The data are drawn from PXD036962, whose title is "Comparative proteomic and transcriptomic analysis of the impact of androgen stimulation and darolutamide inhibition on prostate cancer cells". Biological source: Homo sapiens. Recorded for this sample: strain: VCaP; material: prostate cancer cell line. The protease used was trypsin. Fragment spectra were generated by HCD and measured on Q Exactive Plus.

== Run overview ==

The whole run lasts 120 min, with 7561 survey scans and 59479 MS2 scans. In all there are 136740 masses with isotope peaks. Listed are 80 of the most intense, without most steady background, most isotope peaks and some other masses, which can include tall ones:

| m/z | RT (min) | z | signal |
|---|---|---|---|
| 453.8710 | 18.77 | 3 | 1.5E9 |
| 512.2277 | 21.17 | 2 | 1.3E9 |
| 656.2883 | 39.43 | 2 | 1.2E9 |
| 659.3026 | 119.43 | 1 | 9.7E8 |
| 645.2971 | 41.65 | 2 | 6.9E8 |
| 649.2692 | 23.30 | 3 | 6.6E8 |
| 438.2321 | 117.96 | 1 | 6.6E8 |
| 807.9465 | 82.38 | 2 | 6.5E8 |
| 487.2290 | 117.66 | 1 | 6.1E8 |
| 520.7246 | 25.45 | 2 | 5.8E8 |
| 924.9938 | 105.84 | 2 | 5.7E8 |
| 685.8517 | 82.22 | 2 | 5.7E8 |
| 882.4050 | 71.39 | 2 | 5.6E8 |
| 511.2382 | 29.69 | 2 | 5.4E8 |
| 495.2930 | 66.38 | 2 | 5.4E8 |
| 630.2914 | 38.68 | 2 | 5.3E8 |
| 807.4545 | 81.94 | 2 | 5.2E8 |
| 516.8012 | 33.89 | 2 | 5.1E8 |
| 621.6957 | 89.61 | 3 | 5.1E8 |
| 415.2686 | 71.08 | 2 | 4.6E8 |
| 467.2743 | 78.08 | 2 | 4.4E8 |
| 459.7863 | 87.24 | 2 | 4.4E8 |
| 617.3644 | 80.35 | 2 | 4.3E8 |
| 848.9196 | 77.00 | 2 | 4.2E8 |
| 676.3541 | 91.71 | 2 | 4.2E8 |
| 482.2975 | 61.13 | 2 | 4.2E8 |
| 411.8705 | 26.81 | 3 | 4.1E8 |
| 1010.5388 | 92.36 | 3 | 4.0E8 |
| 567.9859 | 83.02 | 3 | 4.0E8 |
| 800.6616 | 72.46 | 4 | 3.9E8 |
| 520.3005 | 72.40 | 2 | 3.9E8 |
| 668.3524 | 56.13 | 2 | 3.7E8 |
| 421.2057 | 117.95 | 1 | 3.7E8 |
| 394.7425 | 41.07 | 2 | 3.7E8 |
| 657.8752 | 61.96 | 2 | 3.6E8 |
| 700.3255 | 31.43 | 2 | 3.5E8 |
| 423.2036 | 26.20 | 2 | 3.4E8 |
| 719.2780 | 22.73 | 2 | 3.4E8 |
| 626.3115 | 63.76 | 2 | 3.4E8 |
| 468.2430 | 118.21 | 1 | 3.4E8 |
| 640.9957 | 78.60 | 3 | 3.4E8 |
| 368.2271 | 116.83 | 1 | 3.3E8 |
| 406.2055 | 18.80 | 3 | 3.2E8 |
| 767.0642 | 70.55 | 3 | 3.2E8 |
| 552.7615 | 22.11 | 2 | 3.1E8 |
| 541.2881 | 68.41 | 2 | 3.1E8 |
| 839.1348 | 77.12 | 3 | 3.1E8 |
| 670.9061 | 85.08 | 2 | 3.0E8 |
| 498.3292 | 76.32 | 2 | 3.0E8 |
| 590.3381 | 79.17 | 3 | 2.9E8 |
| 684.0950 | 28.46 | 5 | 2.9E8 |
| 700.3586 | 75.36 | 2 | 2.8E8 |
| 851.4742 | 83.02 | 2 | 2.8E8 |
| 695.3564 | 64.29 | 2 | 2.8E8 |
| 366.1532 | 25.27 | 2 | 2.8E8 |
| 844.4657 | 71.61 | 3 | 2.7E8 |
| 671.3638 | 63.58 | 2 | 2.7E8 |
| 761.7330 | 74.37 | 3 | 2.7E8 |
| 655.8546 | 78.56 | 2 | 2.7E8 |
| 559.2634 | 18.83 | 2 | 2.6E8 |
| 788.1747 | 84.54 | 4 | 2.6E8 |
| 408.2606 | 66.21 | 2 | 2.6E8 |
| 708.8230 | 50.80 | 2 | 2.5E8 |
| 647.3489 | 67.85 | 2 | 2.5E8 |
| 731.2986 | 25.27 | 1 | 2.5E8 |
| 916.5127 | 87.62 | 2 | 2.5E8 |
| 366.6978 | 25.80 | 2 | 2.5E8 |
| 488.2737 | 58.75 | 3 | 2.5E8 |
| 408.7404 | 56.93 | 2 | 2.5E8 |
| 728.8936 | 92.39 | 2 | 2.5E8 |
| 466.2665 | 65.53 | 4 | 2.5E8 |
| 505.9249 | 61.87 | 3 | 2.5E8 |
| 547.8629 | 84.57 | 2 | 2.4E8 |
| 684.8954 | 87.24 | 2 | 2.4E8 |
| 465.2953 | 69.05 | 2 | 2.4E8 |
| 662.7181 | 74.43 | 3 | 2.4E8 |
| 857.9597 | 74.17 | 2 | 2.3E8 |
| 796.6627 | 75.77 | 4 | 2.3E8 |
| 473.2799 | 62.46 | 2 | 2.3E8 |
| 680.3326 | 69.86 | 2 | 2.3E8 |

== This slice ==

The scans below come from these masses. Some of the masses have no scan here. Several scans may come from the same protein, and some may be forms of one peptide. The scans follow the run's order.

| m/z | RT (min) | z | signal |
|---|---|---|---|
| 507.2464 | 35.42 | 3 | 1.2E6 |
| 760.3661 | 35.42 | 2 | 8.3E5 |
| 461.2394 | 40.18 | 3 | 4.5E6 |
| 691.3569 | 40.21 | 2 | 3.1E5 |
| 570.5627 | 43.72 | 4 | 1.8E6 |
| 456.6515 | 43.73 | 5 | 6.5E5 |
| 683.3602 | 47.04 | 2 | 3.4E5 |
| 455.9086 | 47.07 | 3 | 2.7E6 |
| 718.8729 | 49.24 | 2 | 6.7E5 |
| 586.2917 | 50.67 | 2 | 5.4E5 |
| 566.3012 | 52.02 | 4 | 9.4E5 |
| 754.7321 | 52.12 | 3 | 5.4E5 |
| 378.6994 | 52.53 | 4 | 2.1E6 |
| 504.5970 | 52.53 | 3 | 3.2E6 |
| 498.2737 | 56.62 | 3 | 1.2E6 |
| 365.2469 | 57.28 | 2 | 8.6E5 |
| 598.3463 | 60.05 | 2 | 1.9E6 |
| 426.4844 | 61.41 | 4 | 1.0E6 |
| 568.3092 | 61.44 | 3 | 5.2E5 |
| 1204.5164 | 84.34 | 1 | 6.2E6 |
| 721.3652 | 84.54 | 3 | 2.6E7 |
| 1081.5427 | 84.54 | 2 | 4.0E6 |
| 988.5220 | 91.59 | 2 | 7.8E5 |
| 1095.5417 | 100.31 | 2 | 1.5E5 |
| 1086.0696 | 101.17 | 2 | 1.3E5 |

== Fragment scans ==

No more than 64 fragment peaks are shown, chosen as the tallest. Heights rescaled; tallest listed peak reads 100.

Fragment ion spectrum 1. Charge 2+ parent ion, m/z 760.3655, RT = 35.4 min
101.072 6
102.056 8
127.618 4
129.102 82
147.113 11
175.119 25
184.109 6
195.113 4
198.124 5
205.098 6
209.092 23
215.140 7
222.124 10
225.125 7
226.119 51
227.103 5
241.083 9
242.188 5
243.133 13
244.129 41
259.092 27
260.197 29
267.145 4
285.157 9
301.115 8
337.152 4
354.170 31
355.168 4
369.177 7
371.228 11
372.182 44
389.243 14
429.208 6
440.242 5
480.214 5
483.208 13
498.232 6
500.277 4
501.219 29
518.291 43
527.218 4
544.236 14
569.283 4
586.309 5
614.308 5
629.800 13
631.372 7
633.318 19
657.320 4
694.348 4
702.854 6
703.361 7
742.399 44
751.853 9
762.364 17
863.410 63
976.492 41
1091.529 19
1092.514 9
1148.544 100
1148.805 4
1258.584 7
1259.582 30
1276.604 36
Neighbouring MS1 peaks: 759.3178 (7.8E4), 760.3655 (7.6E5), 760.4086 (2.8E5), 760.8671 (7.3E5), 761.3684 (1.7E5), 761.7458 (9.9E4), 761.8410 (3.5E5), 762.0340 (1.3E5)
Possible sequences:
1) DKQGDITEDETIR, 0.99
Source protein: Vacuolar protein-sorting-associated protein 36 (VPS36, Q86VN1)
Peak annotations:
101.072 6 imm Q
102.056 8 imm E
127.618 4 unassigned
129.102 82 unassigned
147.113 11 unassigned
175.119 25 y1
184.109 6 unassigned
195.113 4 unassigned
198.124 5 unassigned
205.098 6 unassigned
209.092 23 unassigned
215.140 7 IT internal
222.124 10 unassigned
225.125 7 unassigned
226.119 51 b2-H2O
227.103 5 b2-NH3
241.083 9 unassigned
242.188 5 unassigned
243.133 13 unassigned
244.129 41 b2
259.092 27 unassigned
260.197 29 unassigned
267.145 4 unassigned
285.157 9 unassigned
301.115 8 QGD internal
337.152 4 unassigned
354.170 31 b3-H2O
355.168 4 unassigned
369.177 7 unassigned
371.228 11 unassigned
372.182 44 b3
389.243 14 y3
429.208 6 b4
440.242 5 unassigned
480.214 5 unassigned
483.208 13 unassigned
498.232 6 unassigned
500.277 4 y4-H2O
501.219 29 unassigned
518.291 43 y4
527.218 4 b5-NH3
544.236 14 b5
569.283 4 unassigned
586.309 5 unassigned
614.308 5 unassigned
629.800 13 y11-H2O++
631.372 7 unassigned
633.318 19 y5
657.320 4 b6
694.348 4 y12-NH3++
702.854 6 y12++
703.361 7 y12++ isotope
742.399 44 unassigned
751.853 9 parent-NH3++
762.364 17 y6
863.410 63 y7
976.492 41 y8
1091.529 19 y9
1092.514 9 unassigned
1148.544 100 y10
1148.805 4 unassigned
1258.584 7 y11-H2O
1259.582 30 y11-NH3
1276.604 36 y11

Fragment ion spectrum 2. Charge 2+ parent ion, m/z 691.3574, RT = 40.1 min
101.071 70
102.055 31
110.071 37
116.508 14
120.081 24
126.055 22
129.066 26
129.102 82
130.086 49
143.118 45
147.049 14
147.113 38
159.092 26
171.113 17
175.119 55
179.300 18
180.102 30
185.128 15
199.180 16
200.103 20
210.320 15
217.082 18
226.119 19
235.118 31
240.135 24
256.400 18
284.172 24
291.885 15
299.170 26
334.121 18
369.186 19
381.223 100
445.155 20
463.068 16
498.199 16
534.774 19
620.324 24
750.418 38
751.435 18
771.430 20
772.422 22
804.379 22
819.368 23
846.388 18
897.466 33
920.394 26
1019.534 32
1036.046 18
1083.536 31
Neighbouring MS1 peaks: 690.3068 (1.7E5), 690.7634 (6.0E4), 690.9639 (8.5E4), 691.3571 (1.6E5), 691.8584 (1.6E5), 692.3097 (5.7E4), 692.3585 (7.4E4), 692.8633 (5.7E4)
Possible sequences:
1) VAQWM[Oxidation]IQQPHK, 0.99
Source protein: Adenosine kinase (ADK, P55263)
Peak annotations:
101.071 70 imm Q
102.055 31 unassigned
110.071 37 imm H
116.508 14 unassigned
120.081 24 unassigned
126.055 22 unassigned
129.066 26 unassigned
129.102 82 y1-H2O
130.086 49 y1-NH3
143.118 45 a2
147.049 14 unassigned
147.113 38 y1
159.092 26 imm W
171.113 17 b2
175.119 55 unassigned
179.300 18 unassigned
180.102 30 unassigned
185.128 15 unassigned
199.180 16 unassigned
200.103 20 unassigned
210.320 15 unassigned
217.082 18 unassigned
226.119 19 unassigned
235.118 31 unassigned
240.135 24 unassigned
256.400 18 unassigned
284.172 24 y2
291.885 15 unassigned
299.170 26 b3
334.121 18 unassigned
369.186 19 unassigned
381.223 100 y3
445.155 20 unassigned
463.068 16 unassigned
498.199 16 unassigned
534.774 19 unassigned
620.324 24 y5-NH3
750.418 38 y6
751.435 18 unassigned
771.430 20 unassigned
772.422 22 unassigned
804.379 22 unassigned
819.368 23 unassigned
846.388 18 unassigned
897.466 33 y7
920.394 26 unassigned
1019.534 32 y8-CH4SO
1036.046 18 unassigned
1083.536 31 y8

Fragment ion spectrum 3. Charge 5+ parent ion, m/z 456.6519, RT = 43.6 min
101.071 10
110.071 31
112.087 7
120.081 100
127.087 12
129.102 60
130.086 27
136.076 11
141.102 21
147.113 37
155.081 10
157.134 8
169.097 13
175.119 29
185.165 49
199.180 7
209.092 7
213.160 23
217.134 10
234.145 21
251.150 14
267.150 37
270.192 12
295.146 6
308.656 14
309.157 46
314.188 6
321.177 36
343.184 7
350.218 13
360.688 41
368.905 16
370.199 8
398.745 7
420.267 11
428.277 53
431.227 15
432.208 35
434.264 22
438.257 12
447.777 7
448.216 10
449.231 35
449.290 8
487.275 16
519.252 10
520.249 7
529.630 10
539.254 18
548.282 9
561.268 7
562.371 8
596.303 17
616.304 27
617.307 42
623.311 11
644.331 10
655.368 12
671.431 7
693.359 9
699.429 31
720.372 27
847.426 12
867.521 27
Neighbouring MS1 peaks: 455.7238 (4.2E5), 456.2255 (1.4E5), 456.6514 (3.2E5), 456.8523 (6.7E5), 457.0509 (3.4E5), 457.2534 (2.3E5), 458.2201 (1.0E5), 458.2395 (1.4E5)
Possible sequences:
1) IVVHLHPAPPNKEPGPFQSSK, 0.99
Source protein: Vacuolar protein-sorting-associated protein 36 (VPS36, Q86VN1)
Peak annotations:
101.071 10 imm Q
110.071 31 imm H
112.087 7 unassigned
120.081 100 imm F
127.087 12 PG-CO internal
129.102 60 y1-H2O
130.086 27 y1-NH3
136.076 11 unassigned
141.102 21 PA-CO internal
147.113 37 y1
155.081 10 PG internal
157.134 8 unassigned
169.097 13 PA internal
175.119 29 unassigned
185.165 49 a2
199.180 7 unassigned
209.092 7 unassigned
213.160 23 b2
217.134 10 unassigned
234.145 21 y2
251.150 14 HL internal
267.150 37 unassigned
270.192 12 unassigned
295.146 6 unassigned
308.656 14 unassigned
309.157 46 PPN internal
314.188 6 unassigned
321.177 36 y3
343.184 7 unassigned
350.218 13 b6++
360.688 41 unassigned
368.905 16 unassigned
370.199 8 unassigned
398.745 7 b7++
420.267 11 unassigned
428.277 53 unassigned
431.227 15 y4-H2O
432.208 35 y4-NH3
434.264 22 b8++
438.257 12 unassigned
447.777 7 unassigned
448.216 10 unassigned
449.231 35 y4
449.290 8 b4
487.275 16 VHLH internal
519.252 10 unassigned
520.249 7 unassigned
529.630 10 b15+++
539.254 18 unassigned
548.282 9 unassigned
561.268 7 unassigned
562.371 8 b5
596.303 17 y5
616.304 27 unassigned
617.307 42 unassigned
623.311 11 PNKEPG internal
644.331 10 unassigned
655.368 12 unassigned
671.431 7 a6
693.359 9 y6
699.429 31 b6
720.372 27 unassigned
847.426 12 y8
867.521 27 b8

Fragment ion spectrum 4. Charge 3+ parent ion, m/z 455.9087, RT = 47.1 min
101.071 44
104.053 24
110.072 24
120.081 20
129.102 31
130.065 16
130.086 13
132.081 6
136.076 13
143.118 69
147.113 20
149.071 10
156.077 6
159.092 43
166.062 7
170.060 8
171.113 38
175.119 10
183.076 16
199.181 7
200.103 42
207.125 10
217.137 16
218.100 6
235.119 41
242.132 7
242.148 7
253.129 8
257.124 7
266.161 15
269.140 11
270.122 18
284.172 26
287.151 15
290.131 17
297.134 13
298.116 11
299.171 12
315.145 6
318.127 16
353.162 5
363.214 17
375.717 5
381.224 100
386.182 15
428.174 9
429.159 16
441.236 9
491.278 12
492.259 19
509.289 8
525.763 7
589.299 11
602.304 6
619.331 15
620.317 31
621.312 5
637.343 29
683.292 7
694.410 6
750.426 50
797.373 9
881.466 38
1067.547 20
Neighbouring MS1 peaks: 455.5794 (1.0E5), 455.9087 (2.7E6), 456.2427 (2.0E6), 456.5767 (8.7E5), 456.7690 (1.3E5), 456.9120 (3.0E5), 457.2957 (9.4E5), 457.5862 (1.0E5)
Relative to scan 2, this peptide measures about 16.00 Da lighter. Recurring here: that scan's b2, b3, y1, y2, y3 and y6. Moved by the same mass: scan 2's y7 to 881.47, y8 to 1067.55.
Possible sequences:
1) VAQWMIQQPHK, 0.99
Source protein: Adenosine kinase (ADK, P55263)
Peak annotations:
101.071 44 imm Q
104.053 24 imm M
110.072 24 imm H
120.081 20 unassigned
129.102 31 y1-H2O
130.065 16 unassigned
130.086 13 y1-NH3
132.081 6 unassigned
136.076 13 unassigned
143.118 69 a2
147.113 20 y1
149.071 10 unassigned
156.077 6 unassigned
159.092 43 imm W
166.062 7 unassigned
170.060 8 unassigned
171.113 38 b2
175.119 10 unassigned
183.076 16 unassigned
199.181 7 unassigned
200.103 42 AQ internal
207.125 10 PH-CO internal
217.137 16 unassigned
218.100 6 unassigned
235.119 41 PH internal
242.132 7 unassigned
242.148 7 IQ internal
253.129 8 unassigned
257.124 7 QQ internal
266.161 15 y2-H2O
269.140 11 unassigned
270.122 18 unassigned
284.172 26 y2
287.151 15 QW-CO internal
290.131 17 WM-CO internal
297.134 13 unassigned
298.116 11 unassigned
299.171 12 b3
315.145 6 QW internal
318.127 16 WM internal
353.162 5 unassigned
363.214 17 y3-H2O
375.717 5 y6++
381.224 100 y3
386.182 15 AQW internal
428.174 9 unassigned
429.159 16 unassigned
441.236 9 y7++
491.278 12 unassigned
492.259 19 y4-NH3
509.289 8 y4
525.763 7 y8-NH3++
589.299 11 unassigned
602.304 6 unassigned
619.331 15 unassigned
620.317 31 y5-NH3
621.312 5 unassigned
637.343 29 y5
683.292 7 unassigned
694.410 6 unassigned
750.426 50 y6
797.373 9 unassigned
881.466 38 y7
1067.547 20 y8

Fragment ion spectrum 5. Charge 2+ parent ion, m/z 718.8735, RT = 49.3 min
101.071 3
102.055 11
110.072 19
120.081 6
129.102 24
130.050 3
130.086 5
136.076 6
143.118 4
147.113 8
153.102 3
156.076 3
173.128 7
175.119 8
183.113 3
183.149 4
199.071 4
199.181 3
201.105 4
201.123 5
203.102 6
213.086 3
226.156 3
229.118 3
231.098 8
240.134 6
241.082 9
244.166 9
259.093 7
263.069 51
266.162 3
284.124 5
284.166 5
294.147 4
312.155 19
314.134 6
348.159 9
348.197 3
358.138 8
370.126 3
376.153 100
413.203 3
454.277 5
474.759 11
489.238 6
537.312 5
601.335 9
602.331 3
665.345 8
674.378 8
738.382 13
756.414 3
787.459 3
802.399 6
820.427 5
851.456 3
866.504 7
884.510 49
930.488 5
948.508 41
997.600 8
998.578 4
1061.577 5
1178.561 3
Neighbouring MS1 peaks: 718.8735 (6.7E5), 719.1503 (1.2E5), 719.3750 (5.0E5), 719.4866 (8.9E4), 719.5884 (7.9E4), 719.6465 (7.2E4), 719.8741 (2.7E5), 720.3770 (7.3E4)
Possible sequences:
1) M[Oxidation]DLLPLHM[Oxidation]GLHK, 0.99
Source protein: Protein-glutamine gamma-glutamyltransferase 2 (TGM2, P21980)
Peak annotations:
101.071 3 unassigned
102.055 11 unassigned
110.072 19 imm H
120.081 6 unassigned
129.102 24 y1-H2O
130.050 3 unassigned
130.086 5 y1-NH3
136.076 6 unassigned
143.118 4 unassigned
147.113 8 y1
153.102 3 unassigned
156.076 3 unassigned
173.128 7 unassigned
175.119 8 unassigned
183.113 3 unassigned
183.149 4 unassigned
199.071 4 b2-CH4SO
199.181 3 unassigned
201.105 4 unassigned
201.123 5 DL-CO internal
203.102 6 unassigned
213.086 3 unassigned
226.156 3 unassigned
229.118 3 DL internal
231.098 8 unassigned
240.134 6 unassigned
241.082 9 unassigned
244.166 9 unassigned
259.093 7 unassigned
263.069 51 b2
266.162 3 y2-H2O
284.124 5 unassigned
284.166 5 unassigned
294.147 4 unassigned
312.155 19 b3-CH4SO
314.134 6 unassigned
348.159 9 a3
348.197 3 unassigned
358.138 8 unassigned
370.126 3 unassigned
376.153 100 b3
413.203 3 unassigned
454.277 5 y4
474.759 11 y8++
489.238 6 b4
537.312 5 y5-CH4SO
601.335 9 unassigned
602.331 3 unassigned
665.345 8 PLHM[Oxidation]GL internal
674.378 8 y6-CH4SO
738.382 13 unassigned
756.414 3 unassigned
787.459 3 y7-CH4SO
802.399 6 unassigned
820.427 5 unassigned
851.456 3 y7
866.504 7 unassigned
884.510 49 y8-CH4SO
930.488 5 unassigned
948.508 41 y8
997.600 8 y9-CH4SO
998.578 4 unassigned
1061.577 5 unassigned
1178.561 3 unassigned

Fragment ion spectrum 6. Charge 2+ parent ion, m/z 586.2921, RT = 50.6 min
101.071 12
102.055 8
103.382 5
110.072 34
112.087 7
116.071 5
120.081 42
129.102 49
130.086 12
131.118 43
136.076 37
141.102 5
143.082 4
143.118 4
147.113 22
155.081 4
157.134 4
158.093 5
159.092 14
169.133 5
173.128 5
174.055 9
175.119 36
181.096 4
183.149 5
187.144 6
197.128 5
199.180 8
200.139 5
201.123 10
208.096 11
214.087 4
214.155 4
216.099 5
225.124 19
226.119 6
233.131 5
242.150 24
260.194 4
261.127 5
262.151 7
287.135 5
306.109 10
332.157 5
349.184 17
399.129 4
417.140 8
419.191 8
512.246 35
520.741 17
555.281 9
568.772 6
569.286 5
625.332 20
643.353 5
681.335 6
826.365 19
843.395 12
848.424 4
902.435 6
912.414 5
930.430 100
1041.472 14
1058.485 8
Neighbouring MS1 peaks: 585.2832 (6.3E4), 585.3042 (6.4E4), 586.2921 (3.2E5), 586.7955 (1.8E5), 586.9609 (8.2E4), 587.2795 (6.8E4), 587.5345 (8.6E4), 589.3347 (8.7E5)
Possible sequences:
1) LQSW[Dioxidation]LYSSR, 0.90
Source protein: NADH dehydrogenase [ubiquinone] 1 alpha subcomplex subunit 10, mitochondrial (NDUFA10, O95299)
Peak annotations:
101.071 12 imm Q
102.055 8 unassigned
103.382 5 unassigned
110.072 34 unassigned
112.087 7 imm R-NH3
116.071 5 unassigned
120.081 42 unassigned
129.102 49 unassigned
130.086 12 unassigned
131.118 43 unassigned
136.076 37 imm Y
141.102 5 unassigned
143.082 4 unassigned
143.118 4 unassigned
147.113 22 unassigned
155.081 4 unassigned
157.134 4 unassigned
158.093 5 y1-NH3
159.092 14 imm W
169.133 5 unassigned
173.128 5 unassigned
174.055 9 unassigned
175.119 36 y1
181.096 4 unassigned
183.149 5 unassigned
187.144 6 unassigned
197.128 5 unassigned
199.180 8 unassigned
200.139 5 unassigned
201.123 10 unassigned
208.096 11 unassigned
214.087 4 unassigned
214.155 4 a2
216.099 5 QS internal
225.124 19 b2-NH3
226.119 6 unassigned
233.131 5 unassigned
242.150 24 b2
260.194 4 unassigned
261.127 5 unassigned
262.151 7 y2
287.135 5 unassigned
306.109 10 SW[Dioxidation] internal
332.157 5 y3-NH3
349.184 17 y3
399.129 4 unassigned
417.140 8 unassigned
419.191 8 SW[Dioxidation]L internal
512.246 35 y4
520.741 17 y8-H2O++
555.281 9 unassigned
568.772 6 unassigned
569.286 5 unassigned
625.332 20 y5
643.353 5 unassigned
681.335 6 unassigned
826.365 19 y6-NH3
843.395 12 y6
848.424 4 unassigned
902.435 6 unassigned
912.414 5 y7-H2O
930.430 100 y7
1041.472 14 y8-NH3
1058.485 8 y8

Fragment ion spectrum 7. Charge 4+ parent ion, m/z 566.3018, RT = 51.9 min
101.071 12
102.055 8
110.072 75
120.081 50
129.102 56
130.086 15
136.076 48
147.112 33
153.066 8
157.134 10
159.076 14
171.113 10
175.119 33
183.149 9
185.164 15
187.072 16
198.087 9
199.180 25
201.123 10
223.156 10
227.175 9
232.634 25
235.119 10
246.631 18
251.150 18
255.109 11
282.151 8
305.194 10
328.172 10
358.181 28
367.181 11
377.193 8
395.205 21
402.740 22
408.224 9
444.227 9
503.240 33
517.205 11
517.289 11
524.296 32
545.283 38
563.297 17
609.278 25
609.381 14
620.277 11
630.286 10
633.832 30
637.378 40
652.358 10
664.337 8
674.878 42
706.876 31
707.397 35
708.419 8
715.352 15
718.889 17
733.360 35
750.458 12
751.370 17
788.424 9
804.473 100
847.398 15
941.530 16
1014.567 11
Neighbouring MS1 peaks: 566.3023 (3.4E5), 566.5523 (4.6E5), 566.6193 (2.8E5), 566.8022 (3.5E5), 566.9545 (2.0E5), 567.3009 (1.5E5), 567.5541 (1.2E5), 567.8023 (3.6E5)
Possible sequences:
1) HLGSPATSVPGM[Oxidation]GLHPPGPPLAR, 0.85
Source protein: Endoplasmic reticulum junction formation protein lunapark (LNPK, Q9C0E8)
Peak annotations:
101.071 12 unassigned
102.055 8 unassigned
110.072 75 imm H
120.081 50 unassigned
129.102 56 unassigned
130.086 15 unassigned
136.076 48 unassigned
147.112 33 unassigned
153.066 8 unassigned
157.134 10 unassigned
159.076 14 unassigned
171.113 10 unassigned
175.119 33 y1
183.149 9 unassigned
185.164 15 unassigned
187.072 16 unassigned
198.087 9 unassigned
199.180 25 unassigned
201.123 10 unassigned
223.156 10 a2
227.175 9 unassigned
232.634 25 unassigned
235.119 10 unassigned
246.631 18 b5++
251.150 18 b2
255.109 11 unassigned
282.151 8 b6++
305.194 10 unassigned
328.172 10 unassigned
358.181 28 unassigned
367.181 11 b8-H2O++
377.193 8 b4-H2O
395.205 21 b4
402.740 22 y8++
408.224 9 unassigned
444.227 9 unassigned
503.240 33 unassigned
517.205 11 unassigned
517.289 11 unassigned
524.296 32 unassigned
545.283 38 b6-H2O
563.297 17 b6
609.278 25 PGM[Oxidation]GLH internal
609.381 14 unassigned
620.277 11 unassigned
630.286 10 unassigned
633.832 30 unassigned
637.378 40 unassigned
652.358 10 unassigned
664.337 8 b7
674.878 42 y14-CH4SO++
706.876 31 y14++
707.397 35 unassigned
708.419 8 unassigned
715.352 15 unassigned
718.889 17 unassigned
733.360 35 b8-H2O
750.458 12 unassigned
751.370 17 b8
788.424 9 unassigned
804.473 100 y8
847.398 15 unassigned
941.530 16 y9
1014.567 11 unassigned

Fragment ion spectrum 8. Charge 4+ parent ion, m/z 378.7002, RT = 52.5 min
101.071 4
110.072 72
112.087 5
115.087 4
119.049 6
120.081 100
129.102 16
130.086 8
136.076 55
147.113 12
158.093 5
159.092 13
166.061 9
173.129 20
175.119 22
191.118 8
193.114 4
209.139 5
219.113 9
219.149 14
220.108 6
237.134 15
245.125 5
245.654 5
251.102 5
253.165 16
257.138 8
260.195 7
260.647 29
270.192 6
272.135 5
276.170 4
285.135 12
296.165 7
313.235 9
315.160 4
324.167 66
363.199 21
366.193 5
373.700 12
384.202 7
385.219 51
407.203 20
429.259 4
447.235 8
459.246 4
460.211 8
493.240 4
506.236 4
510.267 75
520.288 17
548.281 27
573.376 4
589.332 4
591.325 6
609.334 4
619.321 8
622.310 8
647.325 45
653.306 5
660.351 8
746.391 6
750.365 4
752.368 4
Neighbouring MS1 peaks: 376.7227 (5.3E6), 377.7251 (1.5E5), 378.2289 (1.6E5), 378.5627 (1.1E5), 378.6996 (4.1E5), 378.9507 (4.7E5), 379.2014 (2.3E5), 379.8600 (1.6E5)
Possible sequences:
1) IRDYAFVHFTSR, 0.99
Source protein: RNA-binding protein 47 (RBM47, A0AV96)
Peak annotations:
101.071 4 unassigned
110.072 72 imm H
112.087 5 imm R-NH3
115.087 4 unassigned
119.049 6 unassigned
120.081 100 imm F
129.102 16 unassigned
130.086 8 unassigned
136.076 55 imm Y
147.113 12 unassigned
158.093 5 y1-NH3
159.092 13 unassigned
166.061 9 unassigned
173.129 20 unassigned
175.119 22 y1
191.118 8 AF-CO internal
193.114 4 b3++
209.139 5 VH-CO internal
219.113 9 AF internal
219.149 14 unassigned
220.108 6 unassigned
237.134 15 VH internal
245.125 5 y2-NH3
245.654 5 unassigned
251.102 5 unassigned
253.165 16 b2-NH3
257.138 8 HF-CO internal
260.195 7 unassigned
260.647 29 unassigned
270.192 6 b2
272.135 5 RD internal
276.170 4 unassigned
285.135 12 HF internal
296.165 7 unassigned
313.235 9 unassigned
315.160 4 y5-H2O++
324.167 66 y5++
363.199 21 y3
366.193 5 unassigned
373.700 12 y6++
384.202 7 FVH internal
385.219 51 b3
407.203 20 unassigned
429.259 4 unassigned
447.235 8 y7++
459.246 4 unassigned
460.211 8 unassigned
493.240 4 y4-NH3
506.236 4 RDYA internal
510.267 75 y4
520.288 17 a4
548.281 27 b4
573.376 4 unassigned
589.332 4 unassigned
591.325 6 a5
609.334 4 unassigned
619.321 8 b5
622.310 8 unassigned
647.325 45 y5
653.306 5 unassigned
660.351 8 unassigned
746.391 6 y6
750.365 4 unassigned
752.368 4 unassigned

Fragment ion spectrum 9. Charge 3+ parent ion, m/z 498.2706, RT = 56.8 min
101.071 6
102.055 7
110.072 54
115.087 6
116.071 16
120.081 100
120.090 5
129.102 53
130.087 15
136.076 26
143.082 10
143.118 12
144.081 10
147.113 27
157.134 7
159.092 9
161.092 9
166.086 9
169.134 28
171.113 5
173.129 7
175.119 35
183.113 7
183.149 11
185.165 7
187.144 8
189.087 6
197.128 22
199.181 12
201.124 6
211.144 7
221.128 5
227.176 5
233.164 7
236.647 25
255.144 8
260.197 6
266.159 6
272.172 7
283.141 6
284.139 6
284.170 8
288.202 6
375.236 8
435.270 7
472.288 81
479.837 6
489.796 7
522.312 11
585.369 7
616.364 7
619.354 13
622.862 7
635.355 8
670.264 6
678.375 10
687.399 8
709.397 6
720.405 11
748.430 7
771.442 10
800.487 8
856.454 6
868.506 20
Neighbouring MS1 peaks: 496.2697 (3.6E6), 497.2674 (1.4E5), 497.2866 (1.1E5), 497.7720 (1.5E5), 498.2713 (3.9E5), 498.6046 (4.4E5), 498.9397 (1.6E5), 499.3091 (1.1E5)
Possible sequences:
1) M[Oxidation]TGRPTLTFPISR, 0.99
Source protein: Phosphorylase b kinase regulatory subunit alpha, liver isoform (PHKA2, P46019)
Peak annotations:
101.071 6 unassigned
102.055 7 unassigned
110.072 54 unassigned
115.087 6 unassigned
116.071 16 unassigned
120.081 100 imm F
120.090 5 unassigned
129.102 53 unassigned
130.087 15 unassigned
136.076 26 unassigned
143.082 10 unassigned
143.118 12 unassigned
144.081 10 unassigned
147.113 27 unassigned
157.134 7 unassigned
159.092 9 unassigned
161.092 9 unassigned
166.086 9 unassigned
169.134 28 unassigned
171.113 5 unassigned
173.129 7 unassigned
175.119 35 y1
183.113 7 unassigned
183.149 11 unassigned
185.165 7 unassigned
187.144 8 unassigned
189.087 6 unassigned
197.128 22 unassigned
199.181 12 unassigned
201.124 6 unassigned
211.144 7 unassigned
221.128 5 unassigned
227.176 5 unassigned
233.164 7 unassigned
236.647 25 y4++
255.144 8 unassigned
260.197 6 unassigned
266.159 6 unassigned
272.172 7 unassigned
283.141 6 unassigned
284.139 6 unassigned
284.170 8 unassigned
288.202 6 unassigned
375.236 8 y3
435.270 7 unassigned
472.288 81 y4
479.837 6 unassigned
489.796 7 unassigned
522.312 11 unassigned
585.369 7 unassigned
616.364 7 unassigned
619.354 13 y5
622.862 7 y11++
635.355 8 unassigned
670.264 6 unassigned
678.375 10 unassigned
687.399 8 unassigned
709.397 6 b7-CH4SO
720.405 11 y6
748.430 7 unassigned
771.442 10 unassigned
800.487 8 unassigned
856.454 6 unassigned
868.506 20 unassigned

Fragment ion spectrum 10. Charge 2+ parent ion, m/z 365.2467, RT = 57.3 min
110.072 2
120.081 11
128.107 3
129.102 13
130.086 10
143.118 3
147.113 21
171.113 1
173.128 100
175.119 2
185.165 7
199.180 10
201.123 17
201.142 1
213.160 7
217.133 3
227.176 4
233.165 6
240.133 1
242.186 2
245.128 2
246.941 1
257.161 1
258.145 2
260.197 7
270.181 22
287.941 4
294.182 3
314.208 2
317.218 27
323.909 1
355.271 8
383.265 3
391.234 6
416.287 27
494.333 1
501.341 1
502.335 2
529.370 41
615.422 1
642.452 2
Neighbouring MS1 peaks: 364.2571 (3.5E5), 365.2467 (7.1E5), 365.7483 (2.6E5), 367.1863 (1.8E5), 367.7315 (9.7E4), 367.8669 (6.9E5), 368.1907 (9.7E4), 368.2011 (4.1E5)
Possible sequences:
1) SLIVGLK, 0.99
Source protein: Protein-glutamine gamma-glutamyltransferase 2 (TGM2, P21980)
Peak annotations:
110.072 2 unassigned
120.081 11 unassigned
128.107 3 unassigned
129.102 13 y1-H2O
130.086 10 y1-NH3
143.118 3 GL-CO internal
147.113 21 y1
171.113 1 GL internal
173.128 100 a2
175.119 2 unassigned
185.165 7 IV-CO internal
199.180 10 LI-CO internal
201.123 17 b2
201.142 1 unassigned
213.160 7 IV internal
217.133 3 unassigned
227.176 4 LI internal
233.165 6 unassigned
240.133 1 unassigned
242.186 2 y2-H2O
245.128 2 unassigned
246.941 1 unassigned
257.161 1 unassigned
258.145 2 unassigned
260.197 7 y2
270.181 22 IVG internal
287.941 4 unassigned
294.182 3 unassigned
314.208 2 b3
317.218 27 y3
323.909 1 unassigned
355.271 8 unassigned
383.265 3 LIVG internal
391.234 6 unassigned
416.287 27 y4
494.333 1 unassigned
501.341 1 unassigned
502.335 2 unassigned
529.370 41 y5
615.422 1 unassigned
642.452 2 y6

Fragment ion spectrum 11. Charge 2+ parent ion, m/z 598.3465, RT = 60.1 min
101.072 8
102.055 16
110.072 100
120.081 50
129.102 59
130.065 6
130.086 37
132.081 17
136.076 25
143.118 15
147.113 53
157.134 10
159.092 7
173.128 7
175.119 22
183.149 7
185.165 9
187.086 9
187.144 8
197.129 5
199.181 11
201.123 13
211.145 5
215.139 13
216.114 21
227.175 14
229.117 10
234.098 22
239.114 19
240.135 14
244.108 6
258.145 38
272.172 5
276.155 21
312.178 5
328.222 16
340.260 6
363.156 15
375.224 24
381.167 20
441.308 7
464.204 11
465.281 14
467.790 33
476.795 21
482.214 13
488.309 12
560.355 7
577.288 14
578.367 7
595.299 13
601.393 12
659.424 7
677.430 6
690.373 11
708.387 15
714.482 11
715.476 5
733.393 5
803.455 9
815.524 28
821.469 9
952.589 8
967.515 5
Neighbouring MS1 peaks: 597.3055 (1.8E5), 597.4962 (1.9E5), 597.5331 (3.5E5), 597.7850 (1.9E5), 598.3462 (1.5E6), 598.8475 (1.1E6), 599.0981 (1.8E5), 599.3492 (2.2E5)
Possible sequences:
1) GWHTILIVEK, 0.99
Source protein: Serine/threonine-protein kinase Nek9 (NEK9, Q8TD19)
Peak annotations:
101.072 8 unassigned
102.055 16 imm E
110.072 100 imm H
120.081 50 unassigned
129.102 59 y1-H2O
130.065 6 unassigned
130.086 37 y1-NH3
132.081 17 unassigned
136.076 25 unassigned
143.118 15 unassigned
147.113 53 y1
157.134 10 unassigned
159.092 7 imm W
173.128 7 unassigned
175.119 22 unassigned
183.149 7 unassigned
185.165 9 unassigned
187.086 9 unassigned
187.144 8 TI-CO internal
197.129 5 TI-H2O internal
199.181 11 IL-CO internal
201.123 13 VE-CO internal
211.145 5 unassigned
215.139 13 TI internal
216.114 21 a2
227.175 14 IL internal
229.117 10 VE internal
234.098 22 unassigned
239.114 19 HT internal
240.135 14 unassigned
244.108 6 b2
258.145 38 y2-H2O
272.172 5 unassigned
276.155 21 y2
312.178 5 unassigned
328.222 16 TIL internal
340.260 6 ILI internal
363.156 15 b3-H2O
375.224 24 y3
381.167 20 b3
441.308 7 TILI internal
464.204 11 b4-H2O
465.281 14 HTIL internal
467.790 33 y8-H2O++
476.795 21 y8++
482.214 13 b4
488.309 12 y4
560.355 7 unassigned
577.288 14 b5-H2O
578.367 7 unassigned
595.299 13 b5
601.393 12 y5
659.424 7 unassigned
677.430 6 unassigned
690.373 11 b6-H2O
708.387 15 b6
714.482 11 y6
715.476 5 unassigned
733.393 5 unassigned
803.455 9 b7-H2O
815.524 28 y7
821.469 9 b7
952.589 8 y8
967.515 5 unassigned

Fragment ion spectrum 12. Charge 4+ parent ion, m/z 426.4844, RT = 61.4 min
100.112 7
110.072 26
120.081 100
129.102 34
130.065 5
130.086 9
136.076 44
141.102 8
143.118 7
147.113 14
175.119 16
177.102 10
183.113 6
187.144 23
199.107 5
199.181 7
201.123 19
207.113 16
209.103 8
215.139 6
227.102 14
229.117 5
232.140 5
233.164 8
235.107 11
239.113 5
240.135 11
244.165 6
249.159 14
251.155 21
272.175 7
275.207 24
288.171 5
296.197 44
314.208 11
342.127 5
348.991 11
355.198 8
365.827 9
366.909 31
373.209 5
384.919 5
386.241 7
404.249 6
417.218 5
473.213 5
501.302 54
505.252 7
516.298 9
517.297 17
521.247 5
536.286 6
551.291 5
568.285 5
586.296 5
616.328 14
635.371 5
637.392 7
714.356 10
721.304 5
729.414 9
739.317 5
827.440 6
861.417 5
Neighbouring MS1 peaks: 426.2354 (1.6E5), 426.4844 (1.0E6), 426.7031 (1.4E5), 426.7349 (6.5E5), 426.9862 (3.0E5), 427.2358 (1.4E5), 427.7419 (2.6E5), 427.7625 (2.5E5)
Possible sequences:
1) LYAHTIAGFLDPEKK, 0.99
Source protein: RNA polymerase II subunit A C-terminal domain phosphatase (CTDP1, Q9Y5B0)
Peak annotations:
100.112 7 unassigned
110.072 26 imm H
120.081 100 imm F
129.102 34 y1-H2O
130.065 5 unassigned
130.086 9 y1-NH3
136.076 44 imm Y
141.102 8 unassigned
143.118 7 unassigned
147.113 14 y1
175.119 16 unassigned
177.102 10 unassigned
183.113 6 unassigned
187.144 23 TI-CO internal
199.107 5 PE-CO internal
199.181 7 unassigned
201.123 19 LD-CO internal
207.113 16 YA-CO internal
209.103 8 AH internal
215.139 6 TI internal
227.102 14 PE internal
229.117 5 LD internal
232.140 5 unassigned
233.164 8 unassigned
235.107 11 YA internal
239.113 5 HT internal
240.135 11 unassigned
244.165 6 unassigned
249.159 14 a2
251.155 21 y4++
272.175 7 unassigned
275.207 24 y2
288.171 5 unassigned
296.197 44 unassigned
314.208 11 unassigned
342.127 5 DPE internal
348.991 11 unassigned
355.198 8 PEK internal
365.827 9 unassigned
366.909 31 unassigned
373.209 5 y10+++
384.919 5 unassigned
386.241 7 y3-H2O
404.249 6 y3
417.218 5 unassigned
473.213 5 YAHT internal
501.302 54 y4
505.252 7 unassigned
516.298 9 unassigned
517.297 17 unassigned
521.247 5 unassigned
536.286 6 unassigned
551.291 5 unassigned
568.285 5 b5-H2O
586.296 5 b5
616.328 14 y5
635.371 5 unassigned
637.392 7 unassigned
714.356 10 unassigned
721.304 5 unassigned
729.414 9 y6
739.317 5 unassigned
827.440 6 b8
861.417 5 unassigned

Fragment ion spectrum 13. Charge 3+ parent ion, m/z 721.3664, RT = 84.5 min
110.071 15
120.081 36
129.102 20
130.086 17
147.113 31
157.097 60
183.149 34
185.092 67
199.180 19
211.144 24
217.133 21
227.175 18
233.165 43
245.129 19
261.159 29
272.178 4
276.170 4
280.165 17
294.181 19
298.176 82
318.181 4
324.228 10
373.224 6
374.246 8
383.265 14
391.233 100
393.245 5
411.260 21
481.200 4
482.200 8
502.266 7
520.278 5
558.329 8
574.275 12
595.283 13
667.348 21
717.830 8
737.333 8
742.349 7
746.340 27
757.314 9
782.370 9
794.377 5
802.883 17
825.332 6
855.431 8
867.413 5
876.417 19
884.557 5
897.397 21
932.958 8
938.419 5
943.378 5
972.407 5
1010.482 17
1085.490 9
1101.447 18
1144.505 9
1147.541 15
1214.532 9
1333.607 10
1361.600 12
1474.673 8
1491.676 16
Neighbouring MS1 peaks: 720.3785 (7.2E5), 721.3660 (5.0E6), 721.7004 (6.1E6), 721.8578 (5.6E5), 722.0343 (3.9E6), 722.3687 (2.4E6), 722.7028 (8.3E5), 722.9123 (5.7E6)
Possible sequences:
1) SPIIFIGTGEHIDDFEPFK, 0.99
Source protein: Signal recognition particle subunit SRP54 (SRP54, P61011)
Peak annotations:
110.071 15 imm H
120.081 36 imm F
129.102 20 y1-H2O
130.086 17 y1-NH3
147.113 31 y1
157.097 60 a2
183.149 34 PI-CO internal
185.092 67 b2
199.180 19 II-CO internal
211.144 24 PI internal
217.133 21 PF-CO internal
227.175 18 II internal
233.165 43 IF-CO internal
245.129 19 PF internal
261.159 29 IF internal
272.178 4 unassigned
276.170 4 y2-H2O
280.165 17 b3-H2O
294.181 19 y2
298.176 82 b3
318.181 4 FIG internal
324.228 10 PII internal
373.224 6 y3-H2O
374.246 8 IIF internal
383.265 14 a4
391.233 100 y3
393.245 5 b4-H2O
411.260 21 b4
481.200 4 HIDD internal
482.200 8 unassigned
502.266 7 y4-H2O
520.278 5 y4
558.329 8 b5
574.275 12 y9++
595.283 13 unassigned
667.348 21 y5
717.830 8 y12++
737.333 8 y13-H2O++
742.349 7 unassigned
746.340 27 y13++
757.314 9 unassigned
782.370 9 y6
794.377 5 y14-NH3++
802.883 17 y14++
825.332 6 unassigned
855.431 8 unassigned
867.413 5 y15-H2O++
876.417 19 y15++
884.557 5 unassigned
897.397 21 y7
932.958 8 y16++
938.419 5 unassigned
943.378 5 unassigned
972.407 5 unassigned
1010.482 17 y8
1085.490 9 unassigned
1101.447 18 unassigned
1144.505 9 unassigned
1147.541 15 y9
1214.532 9 unassigned
1333.607 10 y11
1361.600 12 unassigned
1474.673 8 unassigned
1491.676 16 y13

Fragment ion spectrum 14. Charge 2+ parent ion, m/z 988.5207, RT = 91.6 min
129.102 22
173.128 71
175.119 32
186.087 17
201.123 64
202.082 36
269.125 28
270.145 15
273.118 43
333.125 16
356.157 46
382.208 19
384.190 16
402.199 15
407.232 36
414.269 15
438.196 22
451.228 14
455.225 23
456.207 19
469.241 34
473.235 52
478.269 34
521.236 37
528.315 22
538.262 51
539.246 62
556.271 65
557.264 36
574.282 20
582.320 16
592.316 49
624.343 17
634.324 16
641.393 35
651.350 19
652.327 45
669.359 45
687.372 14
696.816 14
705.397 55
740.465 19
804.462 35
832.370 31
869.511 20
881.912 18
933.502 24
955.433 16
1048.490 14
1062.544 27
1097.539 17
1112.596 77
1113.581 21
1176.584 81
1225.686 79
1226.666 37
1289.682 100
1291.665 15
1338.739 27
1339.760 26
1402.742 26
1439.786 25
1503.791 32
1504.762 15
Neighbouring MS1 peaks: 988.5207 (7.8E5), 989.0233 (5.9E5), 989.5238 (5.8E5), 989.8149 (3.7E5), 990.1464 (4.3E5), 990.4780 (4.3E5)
Possible sequences:
1) SLSNATIINEEVLNAM[Oxidation]LK, 0.99
Source protein: Signal recognition particle subunit SRP54 (SRP54, P61011)
Peak annotations:
129.102 22 y1-H2O
173.128 71 a2
175.119 32 unassigned
186.087 17 NA internal
201.123 64 b2
202.082 36 SN internal
269.125 28 unassigned
270.145 15 b3-H2O
273.118 43 SNA internal
333.125 16 NAM[Oxidation] internal
356.157 46 unassigned
382.208 19 unassigned
384.190 16 b4-H2O
402.199 15 b4
407.232 36 y3
414.269 15 y4-CH4SO
438.196 22 unassigned
451.228 14 unassigned
455.225 23 b5-H2O
456.207 19 b5-NH3
469.241 34 unassigned
473.235 52 b5
478.269 34 y4
521.236 37 unassigned
528.315 22 y5-CH4SO
538.262 51 unassigned
539.246 62 unassigned
556.271 65 b6-H2O
557.264 36 b6-NH3
574.282 20 b6
582.320 16 unassigned
592.316 49 y5
624.343 17 unassigned
634.324 16 unassigned
641.393 35 y6-CH4SO
651.350 19 unassigned
652.327 45 unassigned
669.359 45 b7-H2O
687.372 14 b7
696.816 14 unassigned
705.397 55 y6
740.465 19 y7-CH4SO
804.462 35 y7
832.370 31 unassigned
869.511 20 y8-CH4SO
881.912 18 unassigned
933.502 24 y8
955.433 16 unassigned
1048.490 14 unassigned
1062.544 27 y9
1097.539 17 unassigned
1112.596 77 y10-CH4SO
1113.581 21 unassigned
1176.584 81 y10
1225.686 79 y11-CH4SO
1226.666 37 unassigned
1289.682 100 y11
1291.665 15 unassigned
1338.739 27 unassigned
1339.760 26 unassigned
1402.742 26 y12
1439.786 25 unassigned
1503.791 32 y13
1504.762 15 unassigned

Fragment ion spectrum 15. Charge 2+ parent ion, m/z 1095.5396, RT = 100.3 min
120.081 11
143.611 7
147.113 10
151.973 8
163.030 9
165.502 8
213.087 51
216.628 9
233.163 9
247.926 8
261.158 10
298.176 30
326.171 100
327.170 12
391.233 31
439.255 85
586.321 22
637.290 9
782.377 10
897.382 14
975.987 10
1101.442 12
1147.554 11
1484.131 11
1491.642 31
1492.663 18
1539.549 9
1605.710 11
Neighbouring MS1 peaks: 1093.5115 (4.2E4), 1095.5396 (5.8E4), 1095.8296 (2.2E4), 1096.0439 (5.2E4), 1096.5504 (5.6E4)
Relative to scan 13, this peptide measures about 27.99 Da heavier. Recurring here: that scan's y1, y3, y6, y7 and y9. Shifted by that mass: scan 13's b3 to 326.17, b4 to 439.26, b5 to 586.32.
Possible sequences:
1) [Formyl]-SPIIFIGTGEHIDDFEPFK, 0.90
Source protein: Signal recognition particle subunit SRP54 (SRP54, P61011)
Peak annotations:
120.081 11 imm F
143.611 7 unassigned
147.113 10 y1
151.973 8 unassigned
163.030 9 unassigned
165.502 8 unassigned
213.087 51 b2
216.628 9 unassigned
233.163 9 IF-CO internal
247.926 8 unassigned
261.158 10 IF internal
298.176 30 a3
326.171 100 b3
327.170 12 unassigned
391.233 31 y3
439.255 85 b4
586.321 22 b5
637.290 9 unassigned
782.377 10 y6
897.382 14 y7
975.987 10 unassigned
1101.442 12 unassigned
1147.554 11 y9
1484.131 11 unassigned
1491.642 31 unassigned
1492.663 18 unassigned
1539.549 9 unassigned
1605.710 11 unassigned

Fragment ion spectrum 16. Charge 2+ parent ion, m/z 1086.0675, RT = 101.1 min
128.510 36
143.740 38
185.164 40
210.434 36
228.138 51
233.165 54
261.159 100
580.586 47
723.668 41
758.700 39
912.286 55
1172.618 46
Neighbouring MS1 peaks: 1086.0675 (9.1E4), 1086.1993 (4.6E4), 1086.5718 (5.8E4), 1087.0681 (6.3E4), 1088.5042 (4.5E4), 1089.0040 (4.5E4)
Possible sequences: no confident match

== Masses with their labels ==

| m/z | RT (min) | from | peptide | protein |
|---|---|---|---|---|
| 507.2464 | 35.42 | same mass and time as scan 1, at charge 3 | DKQGDITEDETIR | VPS36 |
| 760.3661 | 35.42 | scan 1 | DKQGDITEDETIR | VPS36 |
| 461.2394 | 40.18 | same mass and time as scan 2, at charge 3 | VAQWM[Oxidation]IQQPHK | ADK |
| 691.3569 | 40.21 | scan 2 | VAQWM[Oxidation]IQQPHK | ADK |
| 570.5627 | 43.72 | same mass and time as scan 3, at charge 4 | IVVHLHPAPPNKEPGPFQSSK | VPS36 |
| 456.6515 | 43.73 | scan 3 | IVVHLHPAPPNKEPGPFQSSK | VPS36 |
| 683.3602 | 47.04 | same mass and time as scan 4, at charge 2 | VAQWMIQQPHK | ADK |
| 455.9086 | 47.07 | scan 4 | VAQWMIQQPHK | ADK |
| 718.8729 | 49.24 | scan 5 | M[Oxidation]DLLPLHM[Oxidation]GLHK | TGM2 |
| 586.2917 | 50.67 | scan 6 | LQSW[Dioxidation]LYSSR | NDUFA10 |
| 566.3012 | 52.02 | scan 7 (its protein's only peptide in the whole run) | HLGSPATSVPGM[Oxidation]GLHPPGPPLAR | LNPK (rests on one peptide) |
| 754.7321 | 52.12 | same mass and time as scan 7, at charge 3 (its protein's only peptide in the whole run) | HLGSPATSVPGM[Oxidation]GLHPPGPPLAR | LNPK (rests on one peptide) |
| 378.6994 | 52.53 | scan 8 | IRDYAFVHFTSR | RBM47 |
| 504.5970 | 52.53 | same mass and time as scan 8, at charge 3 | IRDYAFVHFTSR | RBM47 |
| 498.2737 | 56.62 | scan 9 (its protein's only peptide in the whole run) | M[Oxidation]TGRPTLTFPISR | PHKA2 (rests on one peptide) |
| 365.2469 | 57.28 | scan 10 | SLIVGLK | TGM2 |
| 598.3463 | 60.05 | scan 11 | GWHTILIVEK | NEK9 |
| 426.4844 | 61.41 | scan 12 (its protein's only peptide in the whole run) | LYAHTIAGFLDPEKK | CTDP1 (rests on one peptide) |
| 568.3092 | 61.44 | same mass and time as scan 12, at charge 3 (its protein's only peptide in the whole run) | LYAHTIAGFLDPEKK | CTDP1 (rests on one peptide) |
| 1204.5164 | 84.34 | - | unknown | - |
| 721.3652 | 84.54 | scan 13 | SPIIFIGTGEHIDDFEPFK | SRP54 |
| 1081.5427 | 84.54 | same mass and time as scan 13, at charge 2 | SPIIFIGTGEHIDDFEPFK | SRP54 |
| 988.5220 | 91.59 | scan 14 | SLSNATIINEEVLNAM[Oxidation]LK | SRP54 |
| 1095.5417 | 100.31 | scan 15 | [Formyl]-SPIIFIGTGEHIDDFEPFK | SRP54 |
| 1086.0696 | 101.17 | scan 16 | unknown | - |

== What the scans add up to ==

- Scans 1 and 3: 2 peptides of Vacuolar protein-sorting-associated protein 36 (VPS36, Q86VN1). These scans cover residues 82-102 and 204-216 of its 386 residues.
- Scans 5 and 10: 2 peptides of Protein-glutamine gamma-glutamyltransferase 2 (TGM2, P21980). These scans cover residues 419-425 and 652-663 of its 687 residues.
- Scans 13, 14 and 15: 2 peptides of Signal recognition particle subunit SRP54 (SRP54, P61011). These scans cover residues 16-33 and 268-286 of its 504 residues.